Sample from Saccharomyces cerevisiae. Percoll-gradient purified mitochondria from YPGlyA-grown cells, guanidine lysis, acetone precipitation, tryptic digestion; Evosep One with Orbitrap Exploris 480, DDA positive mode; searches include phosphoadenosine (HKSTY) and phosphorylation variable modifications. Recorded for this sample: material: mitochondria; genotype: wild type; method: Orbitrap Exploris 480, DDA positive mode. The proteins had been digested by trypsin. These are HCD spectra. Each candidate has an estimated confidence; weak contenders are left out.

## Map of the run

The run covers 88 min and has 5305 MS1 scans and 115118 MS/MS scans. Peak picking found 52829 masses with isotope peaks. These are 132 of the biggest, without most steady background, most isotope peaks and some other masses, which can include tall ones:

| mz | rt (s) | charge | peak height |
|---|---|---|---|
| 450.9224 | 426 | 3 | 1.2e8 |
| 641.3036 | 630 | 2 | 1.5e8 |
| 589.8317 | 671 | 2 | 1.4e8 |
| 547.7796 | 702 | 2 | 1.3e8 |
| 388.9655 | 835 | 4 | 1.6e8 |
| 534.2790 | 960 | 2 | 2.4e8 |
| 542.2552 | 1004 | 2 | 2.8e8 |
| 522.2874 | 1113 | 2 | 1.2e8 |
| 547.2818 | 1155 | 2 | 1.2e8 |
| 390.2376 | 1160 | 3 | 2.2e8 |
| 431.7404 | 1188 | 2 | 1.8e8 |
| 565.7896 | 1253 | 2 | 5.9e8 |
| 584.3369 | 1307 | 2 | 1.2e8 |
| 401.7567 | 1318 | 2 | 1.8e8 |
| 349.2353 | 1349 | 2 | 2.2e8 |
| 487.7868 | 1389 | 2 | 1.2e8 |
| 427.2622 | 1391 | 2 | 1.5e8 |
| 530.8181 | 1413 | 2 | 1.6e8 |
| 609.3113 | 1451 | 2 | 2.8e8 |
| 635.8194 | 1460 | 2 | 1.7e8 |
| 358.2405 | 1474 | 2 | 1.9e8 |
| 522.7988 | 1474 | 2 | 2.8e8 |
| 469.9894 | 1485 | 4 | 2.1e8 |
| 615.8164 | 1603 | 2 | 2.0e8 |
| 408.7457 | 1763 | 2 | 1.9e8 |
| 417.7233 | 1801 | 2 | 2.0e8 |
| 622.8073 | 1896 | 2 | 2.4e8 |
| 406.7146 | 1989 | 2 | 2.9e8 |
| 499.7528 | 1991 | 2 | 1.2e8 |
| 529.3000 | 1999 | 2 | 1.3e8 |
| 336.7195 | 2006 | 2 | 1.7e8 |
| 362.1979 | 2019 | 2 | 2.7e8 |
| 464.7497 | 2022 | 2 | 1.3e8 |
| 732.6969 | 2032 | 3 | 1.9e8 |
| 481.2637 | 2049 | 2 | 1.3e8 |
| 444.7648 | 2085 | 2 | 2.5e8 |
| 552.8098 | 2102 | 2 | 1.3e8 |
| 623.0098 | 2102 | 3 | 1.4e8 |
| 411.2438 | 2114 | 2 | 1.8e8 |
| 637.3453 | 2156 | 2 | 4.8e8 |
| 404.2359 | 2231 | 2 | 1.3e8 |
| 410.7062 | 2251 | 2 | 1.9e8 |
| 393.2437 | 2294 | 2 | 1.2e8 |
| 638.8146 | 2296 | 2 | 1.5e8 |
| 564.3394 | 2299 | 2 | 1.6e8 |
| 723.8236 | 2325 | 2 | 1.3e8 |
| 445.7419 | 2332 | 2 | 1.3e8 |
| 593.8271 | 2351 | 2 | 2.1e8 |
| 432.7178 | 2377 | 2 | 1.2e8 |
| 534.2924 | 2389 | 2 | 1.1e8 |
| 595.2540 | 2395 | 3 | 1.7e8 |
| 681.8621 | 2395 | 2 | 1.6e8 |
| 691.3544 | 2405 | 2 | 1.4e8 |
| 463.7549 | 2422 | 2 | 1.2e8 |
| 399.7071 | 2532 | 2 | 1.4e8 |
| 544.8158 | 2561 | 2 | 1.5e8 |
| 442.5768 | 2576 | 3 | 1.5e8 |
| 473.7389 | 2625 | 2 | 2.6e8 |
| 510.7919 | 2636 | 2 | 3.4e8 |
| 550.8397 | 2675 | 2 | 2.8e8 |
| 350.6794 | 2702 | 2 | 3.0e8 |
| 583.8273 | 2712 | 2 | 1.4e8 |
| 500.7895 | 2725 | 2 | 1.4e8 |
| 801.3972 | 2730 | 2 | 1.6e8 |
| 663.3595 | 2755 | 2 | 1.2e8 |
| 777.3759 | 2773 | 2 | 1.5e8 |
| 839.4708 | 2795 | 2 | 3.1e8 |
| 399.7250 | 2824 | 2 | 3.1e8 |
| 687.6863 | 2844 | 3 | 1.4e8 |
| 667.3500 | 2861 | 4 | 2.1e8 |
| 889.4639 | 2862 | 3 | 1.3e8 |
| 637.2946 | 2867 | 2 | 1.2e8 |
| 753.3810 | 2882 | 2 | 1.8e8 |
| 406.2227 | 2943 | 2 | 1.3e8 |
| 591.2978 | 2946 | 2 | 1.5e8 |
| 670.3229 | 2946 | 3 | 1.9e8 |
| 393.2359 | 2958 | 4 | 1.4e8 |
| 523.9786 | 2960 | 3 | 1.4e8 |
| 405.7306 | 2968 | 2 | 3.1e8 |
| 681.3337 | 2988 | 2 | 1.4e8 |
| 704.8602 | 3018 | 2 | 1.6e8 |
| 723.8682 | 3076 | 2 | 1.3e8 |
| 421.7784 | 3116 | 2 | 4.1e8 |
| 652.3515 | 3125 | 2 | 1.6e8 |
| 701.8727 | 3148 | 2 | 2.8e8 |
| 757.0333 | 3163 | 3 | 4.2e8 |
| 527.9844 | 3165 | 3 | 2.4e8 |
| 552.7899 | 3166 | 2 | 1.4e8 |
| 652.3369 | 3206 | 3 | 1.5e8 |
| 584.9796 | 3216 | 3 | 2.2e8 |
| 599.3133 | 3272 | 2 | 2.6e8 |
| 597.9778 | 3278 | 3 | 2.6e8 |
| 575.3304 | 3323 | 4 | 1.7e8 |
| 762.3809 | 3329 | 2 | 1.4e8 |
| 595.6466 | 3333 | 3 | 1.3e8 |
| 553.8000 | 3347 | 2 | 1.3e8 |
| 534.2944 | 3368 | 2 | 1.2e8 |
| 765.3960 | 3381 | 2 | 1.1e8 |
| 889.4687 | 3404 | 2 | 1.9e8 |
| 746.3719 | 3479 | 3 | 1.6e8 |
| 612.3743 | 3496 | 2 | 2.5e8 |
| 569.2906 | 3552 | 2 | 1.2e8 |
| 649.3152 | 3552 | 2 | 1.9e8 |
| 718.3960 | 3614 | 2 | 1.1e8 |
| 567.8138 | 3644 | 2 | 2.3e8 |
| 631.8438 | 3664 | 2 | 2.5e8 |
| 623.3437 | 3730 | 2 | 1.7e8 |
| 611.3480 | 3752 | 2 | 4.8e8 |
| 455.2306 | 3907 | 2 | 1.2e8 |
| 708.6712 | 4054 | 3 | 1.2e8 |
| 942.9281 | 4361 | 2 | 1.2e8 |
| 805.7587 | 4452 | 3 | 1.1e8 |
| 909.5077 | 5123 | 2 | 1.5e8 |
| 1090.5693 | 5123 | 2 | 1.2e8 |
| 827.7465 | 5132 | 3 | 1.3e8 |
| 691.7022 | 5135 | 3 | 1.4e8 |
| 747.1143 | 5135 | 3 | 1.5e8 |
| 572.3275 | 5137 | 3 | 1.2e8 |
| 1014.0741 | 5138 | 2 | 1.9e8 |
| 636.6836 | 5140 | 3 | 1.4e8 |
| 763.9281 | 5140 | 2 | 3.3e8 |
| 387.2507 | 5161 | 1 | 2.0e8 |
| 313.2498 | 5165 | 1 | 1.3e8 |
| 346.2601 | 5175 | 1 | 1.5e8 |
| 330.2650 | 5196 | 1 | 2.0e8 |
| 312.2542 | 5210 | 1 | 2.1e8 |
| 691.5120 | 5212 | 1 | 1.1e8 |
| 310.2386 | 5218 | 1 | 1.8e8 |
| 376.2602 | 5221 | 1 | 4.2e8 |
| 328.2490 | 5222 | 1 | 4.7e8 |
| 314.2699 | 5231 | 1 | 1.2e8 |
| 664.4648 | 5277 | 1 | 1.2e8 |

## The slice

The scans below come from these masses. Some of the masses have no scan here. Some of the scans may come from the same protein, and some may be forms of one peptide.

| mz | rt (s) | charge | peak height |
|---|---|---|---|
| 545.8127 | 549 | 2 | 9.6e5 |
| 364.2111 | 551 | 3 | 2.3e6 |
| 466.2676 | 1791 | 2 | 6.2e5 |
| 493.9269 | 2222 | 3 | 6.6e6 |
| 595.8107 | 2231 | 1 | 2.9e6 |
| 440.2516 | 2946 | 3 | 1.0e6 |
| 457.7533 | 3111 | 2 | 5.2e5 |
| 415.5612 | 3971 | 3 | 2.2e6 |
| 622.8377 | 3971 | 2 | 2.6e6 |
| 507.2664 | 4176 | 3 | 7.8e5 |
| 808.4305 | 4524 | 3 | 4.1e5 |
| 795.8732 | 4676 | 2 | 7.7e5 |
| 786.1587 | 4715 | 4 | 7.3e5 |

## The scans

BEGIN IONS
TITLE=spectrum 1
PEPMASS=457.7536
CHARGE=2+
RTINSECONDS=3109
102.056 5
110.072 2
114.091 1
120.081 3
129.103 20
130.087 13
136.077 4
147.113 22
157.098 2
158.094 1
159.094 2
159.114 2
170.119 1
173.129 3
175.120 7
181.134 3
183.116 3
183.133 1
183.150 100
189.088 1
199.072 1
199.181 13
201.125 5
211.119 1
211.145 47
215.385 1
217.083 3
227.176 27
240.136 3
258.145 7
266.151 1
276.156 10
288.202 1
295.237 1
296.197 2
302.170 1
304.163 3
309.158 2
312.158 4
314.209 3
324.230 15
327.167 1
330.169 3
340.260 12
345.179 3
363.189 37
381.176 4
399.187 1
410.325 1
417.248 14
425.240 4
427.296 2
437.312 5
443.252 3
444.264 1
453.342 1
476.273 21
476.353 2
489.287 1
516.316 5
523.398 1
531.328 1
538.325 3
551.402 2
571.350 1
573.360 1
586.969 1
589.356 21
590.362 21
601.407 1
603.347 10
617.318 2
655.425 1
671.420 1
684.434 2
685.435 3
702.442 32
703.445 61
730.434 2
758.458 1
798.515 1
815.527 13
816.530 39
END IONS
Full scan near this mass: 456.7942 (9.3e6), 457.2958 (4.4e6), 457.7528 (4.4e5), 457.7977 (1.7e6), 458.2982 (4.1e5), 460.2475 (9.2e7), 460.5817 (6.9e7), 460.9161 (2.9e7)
Identified fragments: 102.06 -> immonium E, 158.09 -> y1-NH3, 175.12 -> y1, 199.07 -> b2, 304.16 -> y2, 312.16 -> b3, 381.18 -> b4-H2O, 399.19 -> b4, 417.25 -> y3, 516.32 -> y4, 603.35 -> y5
Top candidate: (-17.03)-QSLSVLER
Confidence: 90%
Protein: Lipoyl synthase, mitochondrial (LIP5, P32875)

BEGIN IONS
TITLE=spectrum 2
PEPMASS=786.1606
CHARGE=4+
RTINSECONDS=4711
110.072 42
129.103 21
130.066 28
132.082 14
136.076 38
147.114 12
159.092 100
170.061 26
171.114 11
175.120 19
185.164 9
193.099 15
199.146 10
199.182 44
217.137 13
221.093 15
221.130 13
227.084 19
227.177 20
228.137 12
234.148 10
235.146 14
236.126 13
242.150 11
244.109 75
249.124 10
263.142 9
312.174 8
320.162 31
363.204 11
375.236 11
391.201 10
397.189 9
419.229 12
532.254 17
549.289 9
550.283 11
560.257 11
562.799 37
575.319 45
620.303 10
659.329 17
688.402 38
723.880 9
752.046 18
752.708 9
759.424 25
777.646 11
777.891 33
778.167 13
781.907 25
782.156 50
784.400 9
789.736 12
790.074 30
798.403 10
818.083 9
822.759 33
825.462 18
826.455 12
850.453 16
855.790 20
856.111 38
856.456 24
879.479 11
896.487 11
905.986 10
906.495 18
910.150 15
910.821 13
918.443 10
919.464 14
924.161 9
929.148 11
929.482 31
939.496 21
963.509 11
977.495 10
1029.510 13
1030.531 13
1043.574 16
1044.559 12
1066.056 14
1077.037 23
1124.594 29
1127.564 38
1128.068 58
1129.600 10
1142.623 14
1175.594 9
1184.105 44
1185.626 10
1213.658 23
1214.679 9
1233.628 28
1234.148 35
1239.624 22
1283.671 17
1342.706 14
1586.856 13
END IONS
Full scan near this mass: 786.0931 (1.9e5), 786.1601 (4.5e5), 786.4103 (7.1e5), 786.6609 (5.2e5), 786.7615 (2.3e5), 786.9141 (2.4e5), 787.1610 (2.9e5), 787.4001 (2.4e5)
Identified fragments: 110.07 -> immonium H, 136.08 -> immonium Y, 159.09 -> immonium W, 171.11 -> GL internal, 175.12 -> y1, 193.10 -> GY-CO internal, 199.15 -> VV internal, 221.09 -> GY internal, 228.14 -> GLG internal, 235.15 -> YV-CO internal, 244.11 -> b2, 263.14 -> YV internal, 320.16 -> GYV internal, 375.24 -> y3, 391.20 -> GLGY internal, 419.23 -> GYVV internal, 562.80 -> y11^2+, 575.32 -> y5, 620.30 -> y12^2+, 688.40 -> y6, 752.05 -> y21^3+, 781.91 -> precursor-NH3^4+, 782.16 -> precursor-NH3^4+ iso1, 789.74 -> y22^3+, 790.07 -> y22^3+ iso1, 822.76 -> y23^3+, 825.46 -> y7, 855.79 -> y24^3+, 856.46 -> b24^3+, 910.15 -> y25^3+, 919.46 -> y17^2+, 929.15 -> y26^3+, 929.48 -> y26^3+ iso1, 939.50 -> y8, 1029.51 -> b19-NH3^2+, 1077.04 -> y20^2+, 1124.59 -> y11, 1127.56 -> y21^2+, 1128.07 -> y21^2+ iso1, 1175.59 -> y22-NH3^2+, 1184.11 -> y22^2+, 1233.63 -> y23^2+, 1239.62 -> y12
Top candidate: WGLGYVVLTTVDRDDLVDGGANHLAETVR
Confidence: 99%
Protein: Lipoyl synthase, mitochondrial (LIP5, P32875)
Probable co-eluting peptide: LLGSASAGIMEIAVFHPVDTISK [z=3] - 147.11 -> y1, 227.18 -> b2, 234.15 -> y2, 759.42 -> y7, 896.49 -> y8, 1030.53 -> b11, 1142.62 -> y10, 1213.66 -> y11

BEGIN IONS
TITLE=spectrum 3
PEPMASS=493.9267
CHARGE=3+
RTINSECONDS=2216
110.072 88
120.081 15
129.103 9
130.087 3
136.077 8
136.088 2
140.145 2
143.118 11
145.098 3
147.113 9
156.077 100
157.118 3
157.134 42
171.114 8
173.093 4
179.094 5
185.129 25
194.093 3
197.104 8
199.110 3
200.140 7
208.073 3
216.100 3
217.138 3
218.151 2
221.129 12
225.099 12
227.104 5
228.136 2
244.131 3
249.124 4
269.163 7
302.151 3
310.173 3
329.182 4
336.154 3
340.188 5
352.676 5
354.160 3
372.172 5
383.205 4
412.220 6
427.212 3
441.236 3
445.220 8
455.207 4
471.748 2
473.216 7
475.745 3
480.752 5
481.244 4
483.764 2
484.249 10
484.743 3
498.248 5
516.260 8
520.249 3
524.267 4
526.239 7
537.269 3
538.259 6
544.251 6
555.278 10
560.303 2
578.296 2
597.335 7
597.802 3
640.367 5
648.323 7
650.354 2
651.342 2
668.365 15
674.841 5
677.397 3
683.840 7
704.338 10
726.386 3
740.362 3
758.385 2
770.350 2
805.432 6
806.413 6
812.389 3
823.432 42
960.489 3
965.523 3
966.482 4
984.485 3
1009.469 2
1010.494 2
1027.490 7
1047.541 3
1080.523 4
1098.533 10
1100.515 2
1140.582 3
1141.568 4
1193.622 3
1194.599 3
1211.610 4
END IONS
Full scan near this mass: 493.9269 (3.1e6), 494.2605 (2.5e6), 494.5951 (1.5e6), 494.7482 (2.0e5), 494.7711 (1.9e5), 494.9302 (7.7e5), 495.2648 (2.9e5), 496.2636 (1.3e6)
Identified fragments: 110.07 -> immonium H, 120.08 -> immonium F, 145.10 -> AT-CO internal, 156.08 -> y1, 157.13 -> a2, 173.09 -> AT internal, 185.13 -> b2, 197.10 -> SH-CO internal, 199.11 -> PE-CO internal, 200.14 -> NI-CO internal, 216.10 -> TN internal, 221.13 -> TF-CO internal, 225.10 -> SH internal, 227.10 -> PE internal, 228.14 -> NI internal, 249.12 -> TF internal, 269.16 -> y2, 329.18 -> LTN internal, 336.15 -> TFS internal, 340.19 -> PEL internal, 383.21 -> y3, 412.22 -> y7^2+, 441.24 -> PELT internal, 471.75 -> y8-H2O^2+, 473.22 -> TFSH internal, 480.75 -> y8^2+, 484.25 -> y4, 524.27 -> y9^2+, 555.28 -> PELTN internal, 597.34 -> y5, 597.80 -> y10^2+, 648.32 -> y11^2+, 668.37 -> PELTNI internal, 674.84 -> y12-H2O^2+, 683.84 -> y12^2+, 726.39 -> y6, 805.43 -> y7-H2O, 806.41 -> y7-NH3, 823.43 -> y7, 960.49 -> y8, 1047.54 -> y9, 1194.60 -> y10, 1211.61 -> b11
Top candidate: IATFSHPELTNIH
Confidence: 99%
Protein: Succinate dehydrogenase assembly factor 1, mitochondrial (SDH6, Q3E785)

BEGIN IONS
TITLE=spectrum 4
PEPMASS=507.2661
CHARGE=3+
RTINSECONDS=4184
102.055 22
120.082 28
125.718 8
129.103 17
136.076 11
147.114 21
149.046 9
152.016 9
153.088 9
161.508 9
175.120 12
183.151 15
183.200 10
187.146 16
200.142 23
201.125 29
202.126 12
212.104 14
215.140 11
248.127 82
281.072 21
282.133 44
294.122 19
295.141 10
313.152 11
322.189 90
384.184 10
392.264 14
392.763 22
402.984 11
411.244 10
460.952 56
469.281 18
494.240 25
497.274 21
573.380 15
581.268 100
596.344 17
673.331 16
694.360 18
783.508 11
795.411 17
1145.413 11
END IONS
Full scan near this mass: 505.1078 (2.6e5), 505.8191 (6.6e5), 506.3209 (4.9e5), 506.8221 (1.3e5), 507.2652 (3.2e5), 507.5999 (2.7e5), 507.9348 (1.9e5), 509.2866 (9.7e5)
Identified fragments: 102.06 -> immonium E, 120.08 -> immonium F, 175.12 -> y1, 187.15 -> TL-CO internal, 201.13 -> LS internal, 212.10 -> PN internal, 215.14 -> TL internal, 282.13 -> y5-H2O^2+, 295.14 -> PNT-H2O internal, 313.15 -> PNT internal, 322.19 -> y2, 384.18 -> b4, 469.28 -> a5, 494.24 -> y4, 497.27 -> b5, 581.27 -> y5, 596.34 -> b6, 694.36 -> y6, 795.41 -> y7
Top candidate: APNTLVETLSGDFR
Confidence: 99%
Protein: Lipoyl synthase, mitochondrial (LIP5, P32875)

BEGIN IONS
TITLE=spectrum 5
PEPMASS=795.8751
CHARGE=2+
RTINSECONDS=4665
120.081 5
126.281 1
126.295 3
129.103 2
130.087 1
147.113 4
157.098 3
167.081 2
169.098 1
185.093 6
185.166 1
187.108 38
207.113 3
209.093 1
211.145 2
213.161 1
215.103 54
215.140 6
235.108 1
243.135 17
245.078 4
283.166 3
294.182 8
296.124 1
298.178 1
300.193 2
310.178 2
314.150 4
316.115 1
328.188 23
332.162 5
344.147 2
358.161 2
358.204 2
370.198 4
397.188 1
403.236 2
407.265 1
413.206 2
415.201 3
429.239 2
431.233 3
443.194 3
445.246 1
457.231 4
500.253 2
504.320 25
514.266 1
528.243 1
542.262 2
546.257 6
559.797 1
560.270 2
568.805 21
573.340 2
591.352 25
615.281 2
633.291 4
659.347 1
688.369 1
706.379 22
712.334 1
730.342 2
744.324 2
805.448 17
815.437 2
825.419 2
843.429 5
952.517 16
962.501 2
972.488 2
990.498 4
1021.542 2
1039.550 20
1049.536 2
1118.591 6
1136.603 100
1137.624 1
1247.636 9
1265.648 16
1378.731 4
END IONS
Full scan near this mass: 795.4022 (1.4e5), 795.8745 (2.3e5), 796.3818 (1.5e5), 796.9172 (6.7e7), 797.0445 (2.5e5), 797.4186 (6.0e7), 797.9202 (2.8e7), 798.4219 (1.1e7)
Identified fragments: 120.08 -> immonium F, 129.10 -> y1-H2O, 130.09 -> y1-NH3, 147.11 -> y1, 245.08 -> b2, 316.12 -> b3
Top candidate: DEAFGSVIFFTDDK
Confidence: 60%
Protein: Putative nitroreductase HBN1 (HBN1, Q96VH4), if the peptide is right

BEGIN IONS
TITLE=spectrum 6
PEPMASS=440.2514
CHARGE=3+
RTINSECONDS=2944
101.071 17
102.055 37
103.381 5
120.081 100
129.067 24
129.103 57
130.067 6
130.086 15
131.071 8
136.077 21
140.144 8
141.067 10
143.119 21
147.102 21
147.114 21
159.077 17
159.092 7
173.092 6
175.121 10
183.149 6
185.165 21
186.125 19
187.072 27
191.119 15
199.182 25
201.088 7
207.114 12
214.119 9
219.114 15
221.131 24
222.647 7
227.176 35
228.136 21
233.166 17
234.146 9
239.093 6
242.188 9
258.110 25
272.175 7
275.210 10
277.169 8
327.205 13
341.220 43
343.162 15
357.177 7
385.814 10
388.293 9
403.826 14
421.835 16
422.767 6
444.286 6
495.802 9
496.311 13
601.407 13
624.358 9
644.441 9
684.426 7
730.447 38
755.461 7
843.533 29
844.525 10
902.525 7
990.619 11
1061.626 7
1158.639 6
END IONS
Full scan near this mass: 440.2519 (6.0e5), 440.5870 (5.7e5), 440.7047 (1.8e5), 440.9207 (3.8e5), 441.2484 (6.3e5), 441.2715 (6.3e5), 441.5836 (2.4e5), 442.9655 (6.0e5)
Identified fragments: 101.07 -> a2, 102.06 -> immonium E, 120.08 -> immonium F, 129.07 -> b2, 129.10 -> y1-H2O, 130.09 -> y1-NH3, 147.11 -> y1, 258.11 -> b3, 275.21 -> y2, 327.21 -> NVL internal, 343.16 -> ENV internal, 357.18 -> IEN internal, 388.29 -> y3, 495.80 -> y8^2+, 601.41 -> y5, 624.36 -> y11^2+, 730.45 -> y6, 843.53 -> y7, 990.62 -> y8, 1061.63 -> y9
Top candidate: AGEAFIENVLKK
Confidence: 99%
Protein: Lipoyl synthase, mitochondrial (LIP5, P32875)

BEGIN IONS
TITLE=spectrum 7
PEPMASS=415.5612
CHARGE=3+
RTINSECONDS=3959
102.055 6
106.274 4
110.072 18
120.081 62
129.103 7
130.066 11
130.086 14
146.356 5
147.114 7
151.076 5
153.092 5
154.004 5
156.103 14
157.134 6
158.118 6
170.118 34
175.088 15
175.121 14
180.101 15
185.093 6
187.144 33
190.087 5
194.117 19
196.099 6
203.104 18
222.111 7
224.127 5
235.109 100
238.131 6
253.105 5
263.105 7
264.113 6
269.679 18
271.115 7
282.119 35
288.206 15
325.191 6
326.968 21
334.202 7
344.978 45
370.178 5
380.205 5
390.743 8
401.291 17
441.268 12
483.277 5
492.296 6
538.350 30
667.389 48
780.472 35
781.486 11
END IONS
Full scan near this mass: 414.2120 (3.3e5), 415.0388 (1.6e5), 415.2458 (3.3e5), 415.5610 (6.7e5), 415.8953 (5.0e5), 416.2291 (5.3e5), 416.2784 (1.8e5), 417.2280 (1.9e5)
Identified fragments: 102.06 -> immonium E, 110.07 -> immonium H, 120.08 -> immonium F, 175.12 -> y1, 185.09 -> TT-H2O internal, 203.10 -> TT internal, 235.11 -> a2, 263.11 -> b2, 269.68 -> y4^2+, 288.21 -> y2, 334.20 -> y5^2+, 390.74 -> y6^2+, 401.29 -> y3, 441.27 -> y7^2+, 483.28 -> y8-NH3^2+, 538.35 -> y4, 667.39 -> y5, 780.47 -> y6
Top candidate: DFTTIEHLLR
Confidence: 99%
Protein: Succinate dehydrogenase assembly factor 1, mitochondrial (SDH6, Q3E785)

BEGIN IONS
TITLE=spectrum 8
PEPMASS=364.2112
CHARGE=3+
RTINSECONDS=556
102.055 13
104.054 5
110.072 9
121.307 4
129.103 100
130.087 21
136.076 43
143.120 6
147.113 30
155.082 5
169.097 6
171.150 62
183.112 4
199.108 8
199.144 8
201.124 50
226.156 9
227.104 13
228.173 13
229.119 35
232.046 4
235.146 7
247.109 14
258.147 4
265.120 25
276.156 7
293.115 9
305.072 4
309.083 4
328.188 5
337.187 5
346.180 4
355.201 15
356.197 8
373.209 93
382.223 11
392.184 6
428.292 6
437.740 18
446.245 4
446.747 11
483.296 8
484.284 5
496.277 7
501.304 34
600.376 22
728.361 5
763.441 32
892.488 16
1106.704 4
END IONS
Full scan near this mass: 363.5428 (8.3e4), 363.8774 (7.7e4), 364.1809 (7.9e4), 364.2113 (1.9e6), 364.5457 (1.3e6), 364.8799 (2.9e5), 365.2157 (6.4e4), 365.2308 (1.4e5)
Identified fragments: 102.06 -> immonium E, 129.10 -> y1-H2O, 130.09 -> y1-NH3, 136.08 -> immonium Y, 147.11 -> y1, 171.15 -> a2, 199.11 -> PE-CO internal, 199.14 -> b2, 201.12 -> VE-CO internal, 226.16 -> KP internal, 227.10 -> PE internal, 228.17 -> VK internal, 229.12 -> VE internal, 258.15 -> y2-H2O, 265.12 -> EY-CO internal, 276.16 -> y2, 293.12 -> EY internal, 328.19 -> b3, 355.20 -> y3-H2O, 373.21 -> y3, 382.22 -> y6^2+, 392.18 -> VEY internal, 437.74 -> y7-H2O^2+, 446.75 -> y7^2+, 483.30 -> y4-H2O, 484.28 -> y4-NH3, 496.28 -> y8^2+, 501.30 -> y4, 600.38 -> y5, 763.44 -> y6, 892.49 -> y7
Top candidate: VVEYVKPEK
Confidence: 99%
Protein: Lipoyl synthase, mitochondrial (LIP5, P32875)

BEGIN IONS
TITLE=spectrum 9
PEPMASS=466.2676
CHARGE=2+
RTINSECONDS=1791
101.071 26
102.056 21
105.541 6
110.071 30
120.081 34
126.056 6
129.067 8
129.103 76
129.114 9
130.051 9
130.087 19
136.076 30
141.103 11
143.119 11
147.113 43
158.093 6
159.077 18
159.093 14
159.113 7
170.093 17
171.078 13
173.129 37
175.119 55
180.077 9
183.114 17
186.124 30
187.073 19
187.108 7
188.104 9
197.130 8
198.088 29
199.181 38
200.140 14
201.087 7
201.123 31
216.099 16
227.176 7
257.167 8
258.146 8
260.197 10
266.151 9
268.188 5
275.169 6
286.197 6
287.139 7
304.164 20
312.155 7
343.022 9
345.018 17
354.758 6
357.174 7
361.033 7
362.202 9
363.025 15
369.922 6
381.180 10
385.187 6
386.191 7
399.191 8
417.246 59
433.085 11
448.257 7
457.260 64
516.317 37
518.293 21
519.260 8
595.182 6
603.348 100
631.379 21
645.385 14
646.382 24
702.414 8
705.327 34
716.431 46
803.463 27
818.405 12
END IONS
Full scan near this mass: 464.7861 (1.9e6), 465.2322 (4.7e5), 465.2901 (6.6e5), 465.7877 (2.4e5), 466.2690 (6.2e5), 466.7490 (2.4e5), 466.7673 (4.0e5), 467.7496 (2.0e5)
Compared with scan 1, this peptide measures about 17.03 Da heavier. Shared peaks include that scan's y1, y2, y3, y4 and y5. Moved by the same mass: scan 1's b2 to 216.10.
Identified fragments: 101.07 -> a1, 102.06 -> immonium E, 129.11 -> immonium R, 158.09 -> y1-NH3, 175.12 -> y1, 188.10 -> a2, 198.09 -> b2-H2O, 216.10 -> b2, 287.14 -> y2-NH3, 304.16 -> y2, 312.16 -> b3-NH3, 399.19 -> b4-NH3, 417.25 -> y3, 457.26 -> precursor-H2O^2+, 516.32 -> y4, 603.35 -> y5, 716.43 -> y6, 803.46 -> y7
Top candidate: QSLSVLER
Confidence: 99%
Protein: Lipoyl synthase, mitochondrial (LIP5, P32875)

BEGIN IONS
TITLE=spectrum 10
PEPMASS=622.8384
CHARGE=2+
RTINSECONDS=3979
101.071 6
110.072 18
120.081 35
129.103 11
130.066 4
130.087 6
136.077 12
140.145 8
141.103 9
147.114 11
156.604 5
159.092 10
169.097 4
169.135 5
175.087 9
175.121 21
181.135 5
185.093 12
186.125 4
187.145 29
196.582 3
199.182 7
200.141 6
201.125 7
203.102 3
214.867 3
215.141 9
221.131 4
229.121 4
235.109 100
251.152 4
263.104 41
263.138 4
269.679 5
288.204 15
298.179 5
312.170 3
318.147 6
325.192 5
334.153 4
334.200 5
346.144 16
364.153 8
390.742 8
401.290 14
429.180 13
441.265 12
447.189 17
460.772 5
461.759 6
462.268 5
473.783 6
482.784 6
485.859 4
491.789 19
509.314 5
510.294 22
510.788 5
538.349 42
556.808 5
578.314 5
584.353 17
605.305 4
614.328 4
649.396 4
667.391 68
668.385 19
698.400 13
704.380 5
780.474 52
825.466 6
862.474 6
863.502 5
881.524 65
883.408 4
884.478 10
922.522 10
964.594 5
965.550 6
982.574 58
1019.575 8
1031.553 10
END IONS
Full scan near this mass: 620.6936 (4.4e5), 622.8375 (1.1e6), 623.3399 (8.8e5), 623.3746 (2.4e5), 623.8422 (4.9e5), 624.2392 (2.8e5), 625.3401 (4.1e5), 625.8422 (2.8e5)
The same neutral mass as scan 7, at another charge and at about the same time. Recurring here: that scan's y2, y3, y4, y5, y5^2+, y6, y6^2+ and y7^2+.
Identified fragments: 110.07 -> immonium H, 120.08 -> immonium F, 175.12 -> y1, 185.09 -> TT-H2O internal, 203.10 -> TT internal, 235.11 -> a2, 251.15 -> HL internal, 263.10 -> b2, 288.20 -> y2, 325.19 -> y5-H2O^2+, 334.20 -> y5^2+, 346.14 -> b3-H2O, 364.15 -> b3, 390.74 -> y6^2+, 401.29 -> y3, 441.27 -> y7^2+, 447.19 -> b4-H2O, 482.78 -> y8-H2O^2+, 491.79 -> y8^2+, 538.35 -> y4, 556.81 -> y9-NH3^2+, 614.33 -> precursor-NH3^2+, 667.39 -> y5, 780.47 -> y6, 881.52 -> y7, 965.55 -> y8-NH3, 982.57 -> y8
Top candidate: DFTTIEHLLR
Confidence: 99%
Protein: Succinate dehydrogenase assembly factor 1, mitochondrial (SDH6, Q3E785)
Probable co-eluting peptide: TLFWNPVVNR [z=2] - 215.14 -> b2, 584.35 -> y5, 698.40 -> y6, 884.48 -> y7, 1031.55 -> y8

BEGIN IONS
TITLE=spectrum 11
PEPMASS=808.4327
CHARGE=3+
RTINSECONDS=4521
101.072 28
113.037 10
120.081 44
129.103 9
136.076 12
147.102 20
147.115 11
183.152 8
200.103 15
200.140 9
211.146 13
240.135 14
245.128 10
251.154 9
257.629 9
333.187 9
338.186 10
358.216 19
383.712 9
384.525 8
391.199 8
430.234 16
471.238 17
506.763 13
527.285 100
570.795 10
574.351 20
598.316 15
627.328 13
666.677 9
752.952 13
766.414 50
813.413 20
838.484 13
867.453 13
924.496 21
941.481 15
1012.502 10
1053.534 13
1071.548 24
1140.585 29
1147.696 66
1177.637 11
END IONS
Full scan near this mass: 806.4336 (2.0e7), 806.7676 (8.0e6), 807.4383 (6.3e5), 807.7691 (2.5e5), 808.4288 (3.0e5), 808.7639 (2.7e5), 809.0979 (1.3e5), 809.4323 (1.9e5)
Identified fragments: 101.07 -> immonium Q, 120.08 -> immonium F, 129.10 -> y1-H2O, 147.12 -> y1, 183.15 -> a2, 200.10 -> QA internal, 211.15 -> b2, 240.14 -> PAA internal, 383.71 -> y8^2+, 430.23 -> y4, 527.29 -> y5, 598.32 -> y6, 766.41 -> y8, 813.41 -> b7, 867.45 -> y9, 924.50 -> y10, 941.48 -> b8, 1012.50 -> b9, 1053.53 -> y11-H2O, 1071.55 -> y11, 1140.59 -> b10
Top candidate: IPESWTVQAQLVFGTPAAPPGEK
Confidence: 99%
Protein: Putative nitroreductase HBN1 (HBN1, Q96VH4)

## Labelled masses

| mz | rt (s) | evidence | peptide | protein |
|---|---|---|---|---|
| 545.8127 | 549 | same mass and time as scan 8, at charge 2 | VVEYVKPEK | LIP5 |
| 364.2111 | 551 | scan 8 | VVEYVKPEK | LIP5 |
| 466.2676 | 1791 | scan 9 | QSLSVLER | LIP5 |
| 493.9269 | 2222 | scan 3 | IATFSHPELTNIH | SDH6 |
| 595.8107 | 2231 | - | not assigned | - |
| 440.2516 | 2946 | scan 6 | AGEAFIENVLKK | LIP5 |
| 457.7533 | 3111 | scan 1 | (-17.03)-QSLSVLER | LIP5 |
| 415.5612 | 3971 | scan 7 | DFTTIEHLLR | SDH6 |
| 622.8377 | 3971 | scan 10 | DFTTIEHLLR | SDH6 |
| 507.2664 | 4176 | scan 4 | APNTLVETLSGDFR | LIP5 |
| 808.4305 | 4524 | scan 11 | IPESWTVQAQLVFGTPAAPPGEK | HBN1 |
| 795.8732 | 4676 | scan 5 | DEAFGSVIFFTDDK (uncertain) | HBN1, if the peptide is right |
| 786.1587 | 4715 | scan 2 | WGLGYVVLTTVDRDDLVDGGANHLAETVR | LIP5 |

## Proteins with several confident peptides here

- Scans 1, 2, 4, 6, 8 and 9: 5 peptides of Lipoyl synthase, mitochondrial (LIP5, P32875). These scans cover residues 214-242, 248-261, 301-308, 363-371 and 399-410 of its 414 residues.
- Scans 3, 7 and 10: 2 peptides of Succinate dehydrogenase assembly factor 1, mitochondrial (SDH6, Q3E785). These scans cover residues 52-61 and 67-79 of its 79 residues.